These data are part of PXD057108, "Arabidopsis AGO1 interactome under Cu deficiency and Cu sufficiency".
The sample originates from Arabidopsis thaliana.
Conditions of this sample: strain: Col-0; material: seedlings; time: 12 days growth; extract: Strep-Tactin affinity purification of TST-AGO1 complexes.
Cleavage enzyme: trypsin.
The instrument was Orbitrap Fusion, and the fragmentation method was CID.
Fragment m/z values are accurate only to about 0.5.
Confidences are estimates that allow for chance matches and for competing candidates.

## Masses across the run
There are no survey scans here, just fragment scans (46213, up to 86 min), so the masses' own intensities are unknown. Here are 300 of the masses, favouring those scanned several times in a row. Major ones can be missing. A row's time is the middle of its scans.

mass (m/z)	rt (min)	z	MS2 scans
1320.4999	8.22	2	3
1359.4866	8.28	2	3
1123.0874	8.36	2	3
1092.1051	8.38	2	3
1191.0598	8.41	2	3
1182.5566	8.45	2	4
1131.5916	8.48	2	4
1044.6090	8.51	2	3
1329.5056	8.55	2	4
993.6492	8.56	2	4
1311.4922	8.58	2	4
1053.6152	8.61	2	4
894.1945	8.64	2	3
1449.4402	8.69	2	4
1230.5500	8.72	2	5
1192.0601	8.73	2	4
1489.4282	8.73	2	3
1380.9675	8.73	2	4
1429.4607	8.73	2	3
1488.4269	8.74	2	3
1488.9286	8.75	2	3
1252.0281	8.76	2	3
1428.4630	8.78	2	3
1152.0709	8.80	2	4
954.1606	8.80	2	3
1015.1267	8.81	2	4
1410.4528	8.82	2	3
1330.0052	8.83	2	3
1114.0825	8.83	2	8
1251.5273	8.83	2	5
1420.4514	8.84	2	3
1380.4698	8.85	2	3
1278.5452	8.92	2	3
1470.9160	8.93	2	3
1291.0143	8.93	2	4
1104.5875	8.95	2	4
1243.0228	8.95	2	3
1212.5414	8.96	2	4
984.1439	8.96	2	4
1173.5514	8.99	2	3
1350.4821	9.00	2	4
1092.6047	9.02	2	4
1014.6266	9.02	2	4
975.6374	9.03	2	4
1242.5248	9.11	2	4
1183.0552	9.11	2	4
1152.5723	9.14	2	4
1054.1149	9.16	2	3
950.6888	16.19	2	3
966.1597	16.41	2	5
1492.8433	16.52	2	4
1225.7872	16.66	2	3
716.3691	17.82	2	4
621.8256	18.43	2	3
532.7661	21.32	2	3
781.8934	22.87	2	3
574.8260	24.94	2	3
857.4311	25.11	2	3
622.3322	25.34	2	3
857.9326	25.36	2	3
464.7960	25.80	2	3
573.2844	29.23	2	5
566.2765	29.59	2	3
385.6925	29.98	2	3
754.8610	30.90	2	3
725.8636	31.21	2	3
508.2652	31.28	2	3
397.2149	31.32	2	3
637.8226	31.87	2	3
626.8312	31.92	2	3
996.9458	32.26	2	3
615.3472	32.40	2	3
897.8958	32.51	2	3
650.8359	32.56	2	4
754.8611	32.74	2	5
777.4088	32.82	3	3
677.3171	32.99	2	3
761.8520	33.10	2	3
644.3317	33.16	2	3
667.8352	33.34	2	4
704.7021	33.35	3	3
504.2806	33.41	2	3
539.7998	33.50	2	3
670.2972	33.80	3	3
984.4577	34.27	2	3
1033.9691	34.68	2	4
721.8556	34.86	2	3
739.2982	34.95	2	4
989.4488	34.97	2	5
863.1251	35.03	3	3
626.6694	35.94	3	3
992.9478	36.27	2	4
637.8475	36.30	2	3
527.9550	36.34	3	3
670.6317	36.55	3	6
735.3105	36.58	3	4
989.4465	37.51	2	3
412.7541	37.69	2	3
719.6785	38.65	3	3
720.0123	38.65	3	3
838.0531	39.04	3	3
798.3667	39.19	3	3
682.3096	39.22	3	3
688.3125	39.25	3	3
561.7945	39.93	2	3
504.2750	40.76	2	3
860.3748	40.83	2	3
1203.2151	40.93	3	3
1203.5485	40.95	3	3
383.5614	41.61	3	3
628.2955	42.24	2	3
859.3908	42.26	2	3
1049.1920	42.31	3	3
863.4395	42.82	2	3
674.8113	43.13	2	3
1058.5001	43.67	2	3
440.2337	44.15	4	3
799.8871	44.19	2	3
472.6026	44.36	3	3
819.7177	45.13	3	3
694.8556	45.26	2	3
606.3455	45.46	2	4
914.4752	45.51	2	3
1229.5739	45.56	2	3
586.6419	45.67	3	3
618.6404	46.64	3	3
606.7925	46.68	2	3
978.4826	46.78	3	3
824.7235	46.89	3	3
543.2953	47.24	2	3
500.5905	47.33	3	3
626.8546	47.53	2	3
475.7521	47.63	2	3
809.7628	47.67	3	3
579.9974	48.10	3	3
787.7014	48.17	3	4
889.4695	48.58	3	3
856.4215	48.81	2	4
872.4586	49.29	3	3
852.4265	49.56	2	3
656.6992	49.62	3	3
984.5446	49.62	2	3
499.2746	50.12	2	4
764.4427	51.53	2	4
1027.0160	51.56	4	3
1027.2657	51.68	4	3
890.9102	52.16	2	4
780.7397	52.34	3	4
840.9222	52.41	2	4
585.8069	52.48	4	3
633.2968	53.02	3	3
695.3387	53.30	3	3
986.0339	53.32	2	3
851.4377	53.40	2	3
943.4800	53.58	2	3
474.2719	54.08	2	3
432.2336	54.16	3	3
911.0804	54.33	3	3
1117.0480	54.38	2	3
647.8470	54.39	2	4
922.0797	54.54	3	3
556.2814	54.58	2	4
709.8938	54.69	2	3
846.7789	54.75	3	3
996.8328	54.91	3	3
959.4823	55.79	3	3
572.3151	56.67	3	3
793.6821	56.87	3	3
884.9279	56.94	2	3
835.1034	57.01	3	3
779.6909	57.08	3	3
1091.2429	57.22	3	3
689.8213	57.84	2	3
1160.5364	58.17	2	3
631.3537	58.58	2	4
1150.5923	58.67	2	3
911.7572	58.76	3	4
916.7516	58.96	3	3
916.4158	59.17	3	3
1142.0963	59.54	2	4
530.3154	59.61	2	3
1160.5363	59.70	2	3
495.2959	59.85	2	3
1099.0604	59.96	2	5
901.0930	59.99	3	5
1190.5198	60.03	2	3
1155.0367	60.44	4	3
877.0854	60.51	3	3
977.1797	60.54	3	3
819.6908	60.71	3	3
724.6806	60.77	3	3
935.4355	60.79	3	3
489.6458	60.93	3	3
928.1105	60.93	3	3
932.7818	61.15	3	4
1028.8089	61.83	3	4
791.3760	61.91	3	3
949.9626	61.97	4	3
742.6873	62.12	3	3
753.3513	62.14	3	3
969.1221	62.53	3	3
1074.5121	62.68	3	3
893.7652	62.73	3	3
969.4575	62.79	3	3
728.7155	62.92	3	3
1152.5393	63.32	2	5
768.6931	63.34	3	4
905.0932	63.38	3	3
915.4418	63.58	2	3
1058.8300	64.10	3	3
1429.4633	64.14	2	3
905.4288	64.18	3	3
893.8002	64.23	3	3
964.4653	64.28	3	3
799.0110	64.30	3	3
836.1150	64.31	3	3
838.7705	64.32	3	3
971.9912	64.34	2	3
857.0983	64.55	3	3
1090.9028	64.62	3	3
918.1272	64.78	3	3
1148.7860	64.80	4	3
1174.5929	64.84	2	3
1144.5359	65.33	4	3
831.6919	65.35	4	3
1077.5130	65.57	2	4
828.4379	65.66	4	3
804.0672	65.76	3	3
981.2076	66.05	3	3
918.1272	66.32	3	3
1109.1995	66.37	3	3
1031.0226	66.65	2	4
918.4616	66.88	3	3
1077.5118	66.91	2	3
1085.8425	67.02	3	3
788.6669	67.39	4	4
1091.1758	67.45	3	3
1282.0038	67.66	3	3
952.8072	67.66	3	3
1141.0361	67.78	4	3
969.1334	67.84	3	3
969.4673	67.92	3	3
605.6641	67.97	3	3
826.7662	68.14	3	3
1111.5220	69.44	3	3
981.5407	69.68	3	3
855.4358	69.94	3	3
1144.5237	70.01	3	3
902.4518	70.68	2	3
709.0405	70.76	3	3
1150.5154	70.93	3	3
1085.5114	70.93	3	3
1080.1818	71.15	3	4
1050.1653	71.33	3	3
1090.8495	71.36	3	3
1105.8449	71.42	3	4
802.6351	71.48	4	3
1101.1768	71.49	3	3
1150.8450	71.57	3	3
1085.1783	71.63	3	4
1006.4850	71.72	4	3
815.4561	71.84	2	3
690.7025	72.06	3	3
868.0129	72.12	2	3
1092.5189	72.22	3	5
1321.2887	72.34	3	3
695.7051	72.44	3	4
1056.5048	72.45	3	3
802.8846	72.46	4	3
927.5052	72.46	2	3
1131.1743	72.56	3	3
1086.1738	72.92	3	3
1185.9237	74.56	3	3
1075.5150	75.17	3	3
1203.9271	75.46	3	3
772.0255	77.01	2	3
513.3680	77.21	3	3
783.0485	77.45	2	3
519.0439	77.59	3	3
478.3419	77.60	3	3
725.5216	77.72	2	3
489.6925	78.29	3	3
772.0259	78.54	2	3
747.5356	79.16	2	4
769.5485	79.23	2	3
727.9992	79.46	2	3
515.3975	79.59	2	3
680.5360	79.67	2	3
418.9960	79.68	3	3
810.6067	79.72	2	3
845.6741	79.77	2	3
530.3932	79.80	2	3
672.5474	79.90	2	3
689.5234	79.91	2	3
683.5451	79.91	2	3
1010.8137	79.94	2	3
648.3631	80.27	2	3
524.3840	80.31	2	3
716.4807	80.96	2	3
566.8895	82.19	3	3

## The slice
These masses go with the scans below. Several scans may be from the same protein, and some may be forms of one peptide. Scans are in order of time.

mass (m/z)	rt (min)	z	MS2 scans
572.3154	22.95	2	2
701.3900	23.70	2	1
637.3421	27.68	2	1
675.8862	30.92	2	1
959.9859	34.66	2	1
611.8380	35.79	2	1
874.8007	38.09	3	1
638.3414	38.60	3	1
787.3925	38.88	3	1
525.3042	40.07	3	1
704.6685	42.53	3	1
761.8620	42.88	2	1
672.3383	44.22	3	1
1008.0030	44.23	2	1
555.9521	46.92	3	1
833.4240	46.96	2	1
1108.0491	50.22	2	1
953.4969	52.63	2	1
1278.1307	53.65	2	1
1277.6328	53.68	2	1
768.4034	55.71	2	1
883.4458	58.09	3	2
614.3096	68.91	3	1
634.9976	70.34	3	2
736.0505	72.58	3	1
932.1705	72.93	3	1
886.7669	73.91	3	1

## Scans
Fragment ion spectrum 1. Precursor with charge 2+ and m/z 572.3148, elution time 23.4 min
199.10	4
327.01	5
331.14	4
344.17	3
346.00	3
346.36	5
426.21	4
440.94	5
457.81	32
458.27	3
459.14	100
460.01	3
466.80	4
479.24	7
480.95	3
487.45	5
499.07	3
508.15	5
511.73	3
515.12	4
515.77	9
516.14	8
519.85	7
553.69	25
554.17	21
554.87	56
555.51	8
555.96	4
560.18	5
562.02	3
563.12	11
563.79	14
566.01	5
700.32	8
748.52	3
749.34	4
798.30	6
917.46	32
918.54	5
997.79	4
Fragment ions: 199.10 a2+, 346.36 y4+, 426.21 b4-H2O+, 458.27 y5-NH3+, 459.14 y9++, 515.77 y10++, 554.17 b5-H2O+ or y6-H2O+, 563.12 precursor-H2O++, 700.32 y7+, 798.30 b7+, 917.46 y9+, 918.54 y9+ isotope
Proposed sequence: LIGC[+57.0215]KPEGAAK [98%]

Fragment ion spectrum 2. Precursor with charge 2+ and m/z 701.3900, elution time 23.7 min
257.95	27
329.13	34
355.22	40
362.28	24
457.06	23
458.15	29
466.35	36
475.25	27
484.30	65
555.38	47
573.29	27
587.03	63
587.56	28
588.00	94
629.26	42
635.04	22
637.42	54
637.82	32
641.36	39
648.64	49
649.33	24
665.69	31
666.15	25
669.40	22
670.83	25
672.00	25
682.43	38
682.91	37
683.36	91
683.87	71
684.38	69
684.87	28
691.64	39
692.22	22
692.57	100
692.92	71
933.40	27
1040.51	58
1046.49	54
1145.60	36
Fragment ions: 362.28 y3+, 573.29 y5-NH3+ or y11++, 637.42 y12++, 641.36 b6+, 692.57 precursor-H2O++, 933.40 y9+, 1040.51 b10+, 1046.49 y10+, 1145.60 y11+
Proposed sequence: KQVIGDNGLDSKK [99%]

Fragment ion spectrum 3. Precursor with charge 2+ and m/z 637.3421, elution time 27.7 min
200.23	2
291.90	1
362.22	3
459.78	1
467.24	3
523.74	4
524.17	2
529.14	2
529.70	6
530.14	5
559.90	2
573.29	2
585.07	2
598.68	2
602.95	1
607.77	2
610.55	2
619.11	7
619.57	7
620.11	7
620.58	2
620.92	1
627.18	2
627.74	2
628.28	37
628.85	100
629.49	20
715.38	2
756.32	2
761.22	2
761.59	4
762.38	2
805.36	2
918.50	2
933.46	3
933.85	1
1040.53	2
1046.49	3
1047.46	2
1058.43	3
Against scan 2, the neutral mass is about 128.10 Da lighter. Shared peaks include that scan's y3+, y9+ and y10+.
Fragment ions: 362.22 y3+, 467.24 y9++, 523.74 y10++, 628.28 precursor-H2O++, 761.59 y7+, 933.46 y9+, 1046.49 y10+, 1047.46 y10+ isotope
Proposed sequence: QVIGDNGLDSKK [99%]

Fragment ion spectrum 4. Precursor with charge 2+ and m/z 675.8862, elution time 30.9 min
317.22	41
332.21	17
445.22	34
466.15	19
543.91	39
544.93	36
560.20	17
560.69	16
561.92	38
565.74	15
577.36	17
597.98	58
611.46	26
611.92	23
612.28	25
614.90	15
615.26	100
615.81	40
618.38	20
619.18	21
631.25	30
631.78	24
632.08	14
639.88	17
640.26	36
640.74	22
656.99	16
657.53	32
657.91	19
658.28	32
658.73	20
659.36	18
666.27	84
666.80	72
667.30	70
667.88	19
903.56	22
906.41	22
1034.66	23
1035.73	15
Fragment ions: 332.21 y3+, 445.22 y4+, 560.20 b5-NH3+ or y5+, 577.36 b5+, 597.98 y10++, 666.80 precursor-H2O++, 903.56 y8+, 906.41 b8+
Proposed sequence: GVYKETIDIGKK [85%]

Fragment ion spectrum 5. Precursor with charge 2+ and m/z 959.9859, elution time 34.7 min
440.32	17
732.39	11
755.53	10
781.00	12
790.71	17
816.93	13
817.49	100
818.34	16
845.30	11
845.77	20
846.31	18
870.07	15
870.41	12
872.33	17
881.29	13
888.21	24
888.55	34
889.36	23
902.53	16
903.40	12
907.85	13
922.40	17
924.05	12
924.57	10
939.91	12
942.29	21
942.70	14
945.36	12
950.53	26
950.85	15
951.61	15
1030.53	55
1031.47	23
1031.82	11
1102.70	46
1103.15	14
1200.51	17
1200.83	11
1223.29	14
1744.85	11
Fragment ions: 817.49 y7+, 818.34 y7+ isotope, 870.41 y8-H2O+, 872.33 b8-NH3+, 888.55 y8+, 950.85 precursor-H2O++, 1030.53 y10+, 1031.82 b10+, 1102.70 b11+, 1200.51 y12+, 1744.85 b17+
Proposed sequence: FKTVNEAVAAAPENSNTR [90%]

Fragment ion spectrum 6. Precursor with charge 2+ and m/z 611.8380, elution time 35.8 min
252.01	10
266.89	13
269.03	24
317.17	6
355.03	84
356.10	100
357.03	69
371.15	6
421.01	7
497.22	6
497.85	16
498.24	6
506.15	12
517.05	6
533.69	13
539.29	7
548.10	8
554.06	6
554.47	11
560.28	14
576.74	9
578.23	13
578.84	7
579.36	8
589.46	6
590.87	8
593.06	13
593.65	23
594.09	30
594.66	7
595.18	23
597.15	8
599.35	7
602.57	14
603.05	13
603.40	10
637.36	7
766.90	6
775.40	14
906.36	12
Relative to scan 4, this peptide measures about 128.10 Da lighter. Shared peaks include scan 4's b8+. Moved by the same mass: that scan's y4+ to 317.17 (y3+ here), y8+ to 775.40 (y7+ here).
Fragment ions: 317.17 y3+, 560.28 b5-NH3+, 603.05 precursor-H2O++, 775.40 y7+, 906.36 b8+
Proposed sequence: GVYKETIDIGK [90%]

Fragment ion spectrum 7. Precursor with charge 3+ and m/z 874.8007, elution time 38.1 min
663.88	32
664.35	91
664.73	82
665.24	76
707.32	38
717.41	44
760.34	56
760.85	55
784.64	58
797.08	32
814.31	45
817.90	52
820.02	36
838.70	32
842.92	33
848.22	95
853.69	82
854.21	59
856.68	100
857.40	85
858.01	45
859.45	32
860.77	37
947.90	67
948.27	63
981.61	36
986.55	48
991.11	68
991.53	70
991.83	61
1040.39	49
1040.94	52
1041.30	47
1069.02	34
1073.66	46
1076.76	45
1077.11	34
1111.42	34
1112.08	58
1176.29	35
Fragment ions: 948.27 b19++, 986.55 y9+, 991.11 y18++, 1040.94 y19++, 1073.66 y10+, 1176.29 y22++
Proposed sequence: ASIEAAVSPQKQPELSGNSQLPSRK [90%]

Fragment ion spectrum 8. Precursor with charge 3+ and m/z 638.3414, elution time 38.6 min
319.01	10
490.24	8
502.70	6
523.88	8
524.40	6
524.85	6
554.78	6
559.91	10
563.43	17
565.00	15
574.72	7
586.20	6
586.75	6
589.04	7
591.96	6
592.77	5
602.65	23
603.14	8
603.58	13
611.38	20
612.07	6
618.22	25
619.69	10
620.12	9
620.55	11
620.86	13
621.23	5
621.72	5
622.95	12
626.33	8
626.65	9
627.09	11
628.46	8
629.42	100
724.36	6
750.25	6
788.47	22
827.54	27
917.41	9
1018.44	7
Fragment ions: 490.24 y4+, 502.70 y9++, 559.91 y10++, 563.43 b11++, 591.96 b12++, 611.38 b6+, 618.22 y5+, 724.36 b7+, 788.47 y7+, 917.41 y8+
Proposed sequence: VGKNVIIANSEGIQEADR [99%]

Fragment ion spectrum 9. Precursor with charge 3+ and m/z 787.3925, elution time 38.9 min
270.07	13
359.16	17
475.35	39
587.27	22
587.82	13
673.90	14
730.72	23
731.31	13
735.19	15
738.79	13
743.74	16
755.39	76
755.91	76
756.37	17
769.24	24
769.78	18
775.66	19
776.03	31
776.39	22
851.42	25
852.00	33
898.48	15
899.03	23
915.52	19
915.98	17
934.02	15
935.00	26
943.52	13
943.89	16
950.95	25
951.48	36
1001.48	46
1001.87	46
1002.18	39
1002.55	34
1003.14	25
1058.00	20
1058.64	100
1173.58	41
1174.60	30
Fragment ions: 359.16 b3+, 475.35 y4+, 851.42 b15++ or y15++, 915.52 y16++, 943.89 b17++, 951.48 y17++, 1001.87 y18++, 1058.00 y19++
Proposed sequence: NMLTAQGREDQNQNTAISIQK [90%]

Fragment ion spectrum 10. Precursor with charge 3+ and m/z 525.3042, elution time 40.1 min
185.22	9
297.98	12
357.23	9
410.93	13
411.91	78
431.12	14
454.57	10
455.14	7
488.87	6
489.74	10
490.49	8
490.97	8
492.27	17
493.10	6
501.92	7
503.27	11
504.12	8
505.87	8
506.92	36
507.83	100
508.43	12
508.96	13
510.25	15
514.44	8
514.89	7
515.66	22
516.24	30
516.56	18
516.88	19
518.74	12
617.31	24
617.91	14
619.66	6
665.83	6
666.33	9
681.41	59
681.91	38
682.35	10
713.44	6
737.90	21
Fragment ions: 185.22 a2+, 357.23 y3+ or y6++, 411.91 y10+++, 431.12 b7++, 617.31 y10++, 666.33 b11++, 681.41 y11++, 713.44 y6+, 737.90 y12++
Proposed sequence: VLKYDIEAERLPK [99%]

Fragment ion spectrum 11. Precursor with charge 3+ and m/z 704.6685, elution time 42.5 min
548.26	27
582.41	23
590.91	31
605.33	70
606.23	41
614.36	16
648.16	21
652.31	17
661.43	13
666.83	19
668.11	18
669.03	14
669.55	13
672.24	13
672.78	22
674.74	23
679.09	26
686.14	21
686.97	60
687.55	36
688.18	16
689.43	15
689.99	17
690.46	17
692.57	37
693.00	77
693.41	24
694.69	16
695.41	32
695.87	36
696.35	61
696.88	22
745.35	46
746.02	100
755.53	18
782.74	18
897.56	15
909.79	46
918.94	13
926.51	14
Fragment ions: 548.26 y5+, 582.41 b12++, 605.33 y6+, 689.99 y15++, 695.87 b15-H2O++, 745.35 b16-H2O++
Proposed sequence: IYGGTELDDGAASGTVGGQTSR [60%]

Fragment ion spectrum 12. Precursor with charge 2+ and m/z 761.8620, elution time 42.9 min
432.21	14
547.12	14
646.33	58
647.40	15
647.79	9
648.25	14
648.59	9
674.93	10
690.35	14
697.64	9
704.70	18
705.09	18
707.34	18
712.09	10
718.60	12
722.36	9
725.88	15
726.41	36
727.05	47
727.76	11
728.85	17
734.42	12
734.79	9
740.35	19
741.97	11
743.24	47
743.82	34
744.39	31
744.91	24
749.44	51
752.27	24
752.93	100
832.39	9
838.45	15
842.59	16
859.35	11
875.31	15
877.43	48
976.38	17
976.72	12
Fragment ions: 432.21 y4+, 547.12 b5+, 646.33 b6+, 647.40 b6+ isotope, 749.44 y7+, 752.93 precursor-H2O++, 859.35 y8-H2O+, 875.31 b8+, 877.43 y8+, 976.38 y9+
Proposed sequence: [-17.0265]-QSGYQVQTDTSAVR [90%]

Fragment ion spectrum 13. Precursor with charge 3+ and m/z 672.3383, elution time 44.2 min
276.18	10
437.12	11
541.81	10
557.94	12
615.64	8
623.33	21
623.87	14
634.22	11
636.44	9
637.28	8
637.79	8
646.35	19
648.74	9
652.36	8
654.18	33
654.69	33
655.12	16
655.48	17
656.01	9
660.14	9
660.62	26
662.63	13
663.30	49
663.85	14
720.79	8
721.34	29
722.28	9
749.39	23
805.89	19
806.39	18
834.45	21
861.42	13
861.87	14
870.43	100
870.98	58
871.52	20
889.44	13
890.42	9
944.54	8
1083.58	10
Fragment ions: 276.18 b2+, 541.81 b9++, 634.22 y5+, 648.74 y11++, 721.34 y6+, 722.28 y6+ isotope, 805.89 y14++, 834.45 y7+, 870.43 y15++
Proposed sequence: FKEISNAYEVLSDDEKK [99%]

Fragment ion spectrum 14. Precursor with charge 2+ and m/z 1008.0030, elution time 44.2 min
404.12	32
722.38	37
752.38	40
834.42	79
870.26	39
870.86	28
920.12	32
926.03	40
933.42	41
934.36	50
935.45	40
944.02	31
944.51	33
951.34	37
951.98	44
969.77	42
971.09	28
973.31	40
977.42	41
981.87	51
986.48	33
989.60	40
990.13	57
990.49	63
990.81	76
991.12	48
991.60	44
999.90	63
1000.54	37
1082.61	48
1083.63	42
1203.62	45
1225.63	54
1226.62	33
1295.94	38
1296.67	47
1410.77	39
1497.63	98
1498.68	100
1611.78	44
Fragment ions: 834.42 y7+, 870.86 b15++ or y15++, 933.42 y8+, 1082.61 b9+, 1225.63 y10+, 1226.62 y10+ isotope, 1296.67 y11+, 1410.77 y12+, 1497.63 y13+, 1498.68 y13+ isotope, 1611.78 b14+
Proposed sequence: FKEISNAYEVLSDDEKK [99%]

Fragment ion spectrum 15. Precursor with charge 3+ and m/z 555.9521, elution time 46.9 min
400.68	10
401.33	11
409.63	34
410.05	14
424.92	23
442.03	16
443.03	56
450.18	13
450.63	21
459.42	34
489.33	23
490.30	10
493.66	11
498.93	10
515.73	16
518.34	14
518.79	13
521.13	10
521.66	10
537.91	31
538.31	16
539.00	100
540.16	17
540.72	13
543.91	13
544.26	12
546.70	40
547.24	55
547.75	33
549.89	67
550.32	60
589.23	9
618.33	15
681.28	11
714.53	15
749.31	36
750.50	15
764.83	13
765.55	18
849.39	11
Fragment ions: 409.63 b7++, 424.92 y8++, 459.42 b8++, 489.33 y5+, 490.30 y5+ isotope, 549.89 y10++, 589.23 b10++, 618.33 y6+, 681.28 b6+, 714.53 y13++, 749.31 y7+, 750.50 y7+ isotope, 764.83 y14++
Proposed sequence: HTDTLLHVMEGVSAR [99%]

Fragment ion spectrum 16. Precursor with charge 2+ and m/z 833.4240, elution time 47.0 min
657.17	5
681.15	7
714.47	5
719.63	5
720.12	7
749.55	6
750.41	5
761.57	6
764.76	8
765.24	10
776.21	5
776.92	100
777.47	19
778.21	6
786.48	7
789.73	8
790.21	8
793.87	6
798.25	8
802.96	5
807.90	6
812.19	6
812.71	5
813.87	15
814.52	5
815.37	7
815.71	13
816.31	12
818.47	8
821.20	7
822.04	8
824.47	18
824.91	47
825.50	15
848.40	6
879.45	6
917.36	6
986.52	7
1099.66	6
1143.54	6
Fragment ions: 765.24 y14++, 818.47 b7+, 824.91 precursor-H2O++, 848.40 y8+, 917.36 b8+
Proposed sequence: HTDTLLHVMEGVSAR [90%]

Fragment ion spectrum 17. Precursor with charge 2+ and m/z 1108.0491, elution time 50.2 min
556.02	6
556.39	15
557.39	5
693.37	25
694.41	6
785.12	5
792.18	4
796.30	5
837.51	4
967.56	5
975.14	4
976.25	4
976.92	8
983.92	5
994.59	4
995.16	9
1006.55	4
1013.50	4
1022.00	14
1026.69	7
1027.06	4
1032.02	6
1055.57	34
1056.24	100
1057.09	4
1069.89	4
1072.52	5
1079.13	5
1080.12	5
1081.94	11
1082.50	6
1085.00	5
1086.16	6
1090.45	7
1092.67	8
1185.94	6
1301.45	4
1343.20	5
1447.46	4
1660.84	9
Fragment ions: 556.39 y5+, 557.39 y5+ isotope, 693.37 y6+, 694.41 y6+ isotope, 967.56 b9+, 1006.55 y9+
Proposed sequence: TFQGAETTMQNLTVHPNIGR [90%]

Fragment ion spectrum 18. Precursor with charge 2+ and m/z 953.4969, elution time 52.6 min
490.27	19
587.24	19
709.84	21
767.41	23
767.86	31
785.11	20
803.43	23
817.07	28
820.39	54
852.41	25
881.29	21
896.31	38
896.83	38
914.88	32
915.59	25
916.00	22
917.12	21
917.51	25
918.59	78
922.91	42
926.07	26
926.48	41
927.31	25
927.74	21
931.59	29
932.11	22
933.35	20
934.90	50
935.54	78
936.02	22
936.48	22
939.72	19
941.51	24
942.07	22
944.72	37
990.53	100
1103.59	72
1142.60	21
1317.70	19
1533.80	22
Fragment ions: 587.24 y5-H2O+, 709.84 y13++, 767.86 y14++, 803.43 b8+, 817.07 y15++, 820.39 y7+, 852.41 y16++, 915.59 y8-H2O+, 944.72 precursor-H2O++, 990.53 y9+, 1103.59 y10+, 1317.70 y12+, 1533.80 y14+
Proposed sequence: AMAVDTTILGLSKEEAEK [99%]

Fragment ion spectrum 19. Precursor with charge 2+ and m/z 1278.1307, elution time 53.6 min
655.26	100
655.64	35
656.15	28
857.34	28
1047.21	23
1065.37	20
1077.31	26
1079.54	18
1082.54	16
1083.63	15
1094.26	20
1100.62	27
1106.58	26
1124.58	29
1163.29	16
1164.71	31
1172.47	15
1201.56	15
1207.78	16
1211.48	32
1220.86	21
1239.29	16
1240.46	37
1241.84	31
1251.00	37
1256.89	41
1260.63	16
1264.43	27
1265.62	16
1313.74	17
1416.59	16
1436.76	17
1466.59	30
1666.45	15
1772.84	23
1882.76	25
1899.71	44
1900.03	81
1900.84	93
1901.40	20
Fragment ions: 655.26 y5+, 857.34 y7+, 1082.54 y9-H2O+, 1100.62 y9+, 1220.86 y22++, 1436.76 b14-H2O+, 1882.76 b18-NH3+, 1900.03 b18+, 1900.84 b18+ isotope
Proposed sequence: NVIIANSEGIQEADRSSDGFYIR at M+1 [55%]

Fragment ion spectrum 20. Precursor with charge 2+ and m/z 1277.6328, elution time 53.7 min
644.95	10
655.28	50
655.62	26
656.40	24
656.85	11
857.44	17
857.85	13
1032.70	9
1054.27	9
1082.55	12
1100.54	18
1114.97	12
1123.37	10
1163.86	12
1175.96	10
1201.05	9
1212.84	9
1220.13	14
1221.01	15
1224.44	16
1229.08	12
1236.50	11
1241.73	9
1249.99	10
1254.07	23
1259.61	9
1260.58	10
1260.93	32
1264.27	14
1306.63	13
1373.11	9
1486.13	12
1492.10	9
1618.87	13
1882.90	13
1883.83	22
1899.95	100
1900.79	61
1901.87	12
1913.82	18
Fragment ions: 655.28 y5+, 857.44 y7+, 1082.55 y9-H2O+, 1100.54 y9+, 1221.01 y22++, 1882.90 b18-NH3+, 1899.95 b18+, 1900.79 b18+ isotope
Proposed sequence: NVIIANSEGIQEADRSSDGFYIR [60%]

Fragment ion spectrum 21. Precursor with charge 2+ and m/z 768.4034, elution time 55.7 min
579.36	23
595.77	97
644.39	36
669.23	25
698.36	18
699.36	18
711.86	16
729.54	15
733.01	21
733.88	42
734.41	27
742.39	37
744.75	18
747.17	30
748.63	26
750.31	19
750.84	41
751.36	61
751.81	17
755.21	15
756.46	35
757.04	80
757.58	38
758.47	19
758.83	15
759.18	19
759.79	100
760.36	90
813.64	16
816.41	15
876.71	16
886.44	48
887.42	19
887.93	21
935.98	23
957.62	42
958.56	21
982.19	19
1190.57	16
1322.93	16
Fragment ions: 579.36 b5+, 644.39 y6+, 757.58 y7+, 758.47 y7+ isotope, 759.79 precursor-H2O++, 760.36 precursor-NH3++, 886.44 y8+, 887.42 y8+ isotope, 957.62 y9+, 958.56 y9+ isotope, 1322.93 y12+
Proposed sequence: VNSDYAELDVAIVK [90%]

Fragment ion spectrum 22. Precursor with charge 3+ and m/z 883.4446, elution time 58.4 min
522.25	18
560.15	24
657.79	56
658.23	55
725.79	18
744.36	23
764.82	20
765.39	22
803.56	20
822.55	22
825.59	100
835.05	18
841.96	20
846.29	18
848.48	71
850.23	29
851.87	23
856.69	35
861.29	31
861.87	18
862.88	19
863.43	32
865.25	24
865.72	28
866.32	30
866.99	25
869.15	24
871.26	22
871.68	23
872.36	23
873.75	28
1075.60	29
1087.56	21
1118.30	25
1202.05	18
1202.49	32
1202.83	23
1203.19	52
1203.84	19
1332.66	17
Fragment ions: no assignments
Proposed sequence: unassigned

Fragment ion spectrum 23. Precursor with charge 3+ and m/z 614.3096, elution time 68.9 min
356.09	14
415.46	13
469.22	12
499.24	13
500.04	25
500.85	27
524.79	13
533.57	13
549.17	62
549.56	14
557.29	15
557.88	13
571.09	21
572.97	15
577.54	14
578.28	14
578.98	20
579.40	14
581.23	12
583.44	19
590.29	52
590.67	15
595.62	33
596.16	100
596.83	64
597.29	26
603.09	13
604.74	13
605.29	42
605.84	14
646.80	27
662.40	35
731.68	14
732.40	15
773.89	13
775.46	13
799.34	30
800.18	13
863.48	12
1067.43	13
Fragment ions: 469.22 b9++, 524.79 y10++ or b10-H2O++, 549.17 y5+, 581.23 b11-H2O++, 590.29 b11++, 646.80 b12++ or y12-H2O++, 662.40 y6+, 775.46 y7+, 799.34 y15++
Proposed sequence: FPTANDFGSEIIPFSAK [90%]

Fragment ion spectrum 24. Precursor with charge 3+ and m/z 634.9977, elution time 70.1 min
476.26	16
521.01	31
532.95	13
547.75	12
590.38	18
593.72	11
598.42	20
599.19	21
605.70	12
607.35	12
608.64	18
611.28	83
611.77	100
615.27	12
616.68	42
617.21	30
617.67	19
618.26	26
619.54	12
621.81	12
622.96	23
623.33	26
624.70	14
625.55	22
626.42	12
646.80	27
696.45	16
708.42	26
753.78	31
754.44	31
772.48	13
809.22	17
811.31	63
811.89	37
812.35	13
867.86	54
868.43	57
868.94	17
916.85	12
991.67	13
Fragment ions: 476.26 y4+, 532.95 y9++, 547.75 b10++, 598.42 b11++, 607.35 y5+, 611.28 b6+, 646.80 y11++, 696.45 y12++ or a7+, 708.42 y6+, 753.78 y13++, 809.22 y7+, 811.31 y14++, 868.43 y15++, 916.85 y16++
Proposed sequence: APIDDVIDRVTTMGFPR [99%]

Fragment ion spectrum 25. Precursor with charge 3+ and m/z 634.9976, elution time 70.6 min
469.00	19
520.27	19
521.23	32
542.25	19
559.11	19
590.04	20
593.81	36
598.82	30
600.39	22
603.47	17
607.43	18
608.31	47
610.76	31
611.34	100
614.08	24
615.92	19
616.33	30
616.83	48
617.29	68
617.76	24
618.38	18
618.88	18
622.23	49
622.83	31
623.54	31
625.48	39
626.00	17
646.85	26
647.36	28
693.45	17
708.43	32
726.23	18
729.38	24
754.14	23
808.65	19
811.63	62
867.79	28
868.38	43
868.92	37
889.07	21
The same precursor as scan 24. The peaks in common include that scan's b6+, b11++, y5+, y6+, y11++, y13++, y14++ and y15++.
Fragment ions: 598.82 b11++, 607.43 y5+, 611.34 b6+, 646.85 y11++, 708.43 y6+, 754.14 y13++, 811.63 y14++, 868.38 y15++
Proposed sequence: APIDDVIDRVTTMGFPR [90%]

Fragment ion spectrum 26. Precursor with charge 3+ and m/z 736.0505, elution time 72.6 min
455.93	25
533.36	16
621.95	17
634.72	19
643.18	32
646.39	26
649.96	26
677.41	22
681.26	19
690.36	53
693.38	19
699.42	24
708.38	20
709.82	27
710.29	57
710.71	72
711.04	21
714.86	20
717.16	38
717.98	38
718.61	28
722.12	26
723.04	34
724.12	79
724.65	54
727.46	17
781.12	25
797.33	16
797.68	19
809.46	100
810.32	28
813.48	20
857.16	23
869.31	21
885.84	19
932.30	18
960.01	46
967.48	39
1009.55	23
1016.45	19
Fragment ions: 533.36 b11-H2O++, 643.18 b13++, 646.39 y6+, 690.36 b14-H2O++, 699.42 b14++, 781.12 b15++, 809.46 y7+, 810.32 y7+ isotope, 960.01 b19++, 1009.55 y9+, 1016.45 b20++
Proposed sequence: QLAGGLDTLTLNSLYDDGALR [60%]

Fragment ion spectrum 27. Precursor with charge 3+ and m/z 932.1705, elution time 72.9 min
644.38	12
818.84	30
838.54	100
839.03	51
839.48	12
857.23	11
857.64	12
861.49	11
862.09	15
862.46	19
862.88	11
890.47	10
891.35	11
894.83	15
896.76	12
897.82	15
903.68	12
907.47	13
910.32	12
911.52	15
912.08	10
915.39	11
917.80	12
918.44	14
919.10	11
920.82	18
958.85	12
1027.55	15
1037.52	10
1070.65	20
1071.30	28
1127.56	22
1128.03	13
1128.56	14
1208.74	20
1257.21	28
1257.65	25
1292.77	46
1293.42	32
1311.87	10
Fragment ions: 644.38 y6+, 861.49 b8-H2O+, 910.32 y8+, 918.44 b9-H2O+, 958.85 y17++, 1070.65 y19++, 1127.56 y20++
Proposed sequence: LIDSIISHGSFLTNC[+57.0215]LIEHSIVGIR [60%]

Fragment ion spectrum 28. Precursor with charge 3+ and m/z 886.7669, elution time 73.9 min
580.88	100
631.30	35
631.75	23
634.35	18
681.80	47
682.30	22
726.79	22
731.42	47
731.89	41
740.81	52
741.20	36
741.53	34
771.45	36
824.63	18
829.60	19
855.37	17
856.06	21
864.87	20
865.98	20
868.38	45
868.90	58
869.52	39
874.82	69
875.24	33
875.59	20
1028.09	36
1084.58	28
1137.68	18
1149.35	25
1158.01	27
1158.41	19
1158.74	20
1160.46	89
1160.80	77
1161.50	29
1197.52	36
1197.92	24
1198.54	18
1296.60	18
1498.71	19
Fragment ions: 580.88 y11++, 631.30 y12++, 634.35 y6+, 681.80 y13++, 731.42 y14++, 741.20 b14-H2O++, 771.45 b7+, 1084.58 b10+, 1149.35 y22-H2O++, 1158.01 y22++, 1160.46 y11+, 1197.52 b11+, 1296.60 b12+, 1498.71 b14+
Proposed sequence: DLDPSGWELALVTTPSNDISAATER [90%]

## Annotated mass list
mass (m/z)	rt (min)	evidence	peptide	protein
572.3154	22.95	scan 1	LIGC[+57.0215]KPEGAAK	At1g14910
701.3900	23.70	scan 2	KQVIGDNGLDSKK	Proline-rich receptor-like kinase, putative (DUF1421) (F4J3J5)
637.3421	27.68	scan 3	QVIGDNGLDSKK	Proline-rich receptor-like kinase, putative (DUF1421) (F4J3J5)
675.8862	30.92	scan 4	GVYKETIDIGKK	-
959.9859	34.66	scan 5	FKTVNEAVAAAPENSNTR	PME18
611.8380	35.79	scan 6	GVYKETIDIGK	PME18
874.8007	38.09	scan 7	ASIEAAVSPQKQPELSGNSQLPSRK	Uncharacterized protein (A0A178V8C7)
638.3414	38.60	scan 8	VGKNVIIANSEGIQEADR	ADG2
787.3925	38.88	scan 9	NMLTAQGREDQNQNTAISIQK	PME18
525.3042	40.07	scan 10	VLKYDIEAERLPK	At1g14910 (or a close relative)
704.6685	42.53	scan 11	IYGGTELDDGAASGTVGGQTSR (uncertain)	Uncharacterized protein (A0A178V8C7), if the peptide is right
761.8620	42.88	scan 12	[-17.0265]-QSGYQVQTDTSAVR	Uncharacterized protein (A0A178V8C7)
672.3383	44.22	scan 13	FKEISNAYEVLSDDEKK	DJA6
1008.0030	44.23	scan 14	FKEISNAYEVLSDDEKK	DJA6
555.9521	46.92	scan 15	HTDTLLHVMEGVSAR	Proline-rich receptor-like kinase, putative (DUF1421) (F4J3J5)
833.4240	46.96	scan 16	HTDTLLHVMEGVSAR	Proline-rich receptor-like kinase, putative (DUF1421) (F4J3J5)
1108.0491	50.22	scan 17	TFQGAETTMQNLTVHPNIGR	Uncharacterized protein (A0A178V8C7)
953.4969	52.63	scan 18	AMAVDTTILGLSKEEAEK	ADG2
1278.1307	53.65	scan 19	NVIIANSEGIQEADRSSDGFYIR at M+1 (uncertain)	ADG2, if the peptide is right
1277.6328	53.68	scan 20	NVIIANSEGIQEADRSSDGFYIR (uncertain)	ADG2, if the peptide is right
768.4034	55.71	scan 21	VNSDYAELDVAIVK	At1g14910
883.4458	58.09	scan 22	unassigned	-
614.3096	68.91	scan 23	FPTANDFGSEIIPFSAK	ADG2
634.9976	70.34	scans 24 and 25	APIDDVIDRVTTMGFPR	Proline-rich receptor-like kinase, putative (DUF1421) (F4J3J5)
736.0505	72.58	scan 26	QLAGGLDTLTLNSLYDDGALR (uncertain)	At1g14910, if the peptide is right
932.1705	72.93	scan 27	LIDSIISHGSFLTNC[+57.0215]LIEHSIVGIR (uncertain)	ADG2, if the peptide is right
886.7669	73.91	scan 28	DLDPSGWELALVTTPSNDISAATER	At1g14910

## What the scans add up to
- Scans 1, 10, 21 and 28: 4 peptides of Putative clathrin assembly protein At1g14910 (At1g14910, P94017). These scans cover residues 25-38, 156-168, 202-212 and 421-445 of its 692 residues. 1 of the peptides could also come from a close relative. Scan 26 may belong here too.
- Scans 2, 3, 15, 16, 24 and 25: 4 peptides of Proline-rich receptor-like kinase, putative (DUF1421) (At3g01560, F4J3J5). These scans cover residues 40-52, 141-155 and 454-470 of its 511 residues.
- Scans 5, 6 and 9: 3 peptides of Pectinesterase/pectinesterase inhibitor 18 (PME18, Q1JPL7). These scans cover residues 257-274, 282-292 and 421-441 of its 557 residues.
- Scans 7, 12 and 17: 3 peptides of Uncharacterized protein (AXX17_At3g44550, A0A178V8C7). These scans cover residues 1101-1120, 1316-1340 and 1352-1365 of its 2221 residues. Scan 11 may belong here too.
- Scans 8, 18 and 23: 3 peptides of Glucose-1-phosphate adenylyltransferase large subunit 1, chloroplastic (ADG2, P55229). These scans cover residues 279-296, 321-337 and 479-496 of its 522 residues. Scans 19, 20 and 27 may belong here too.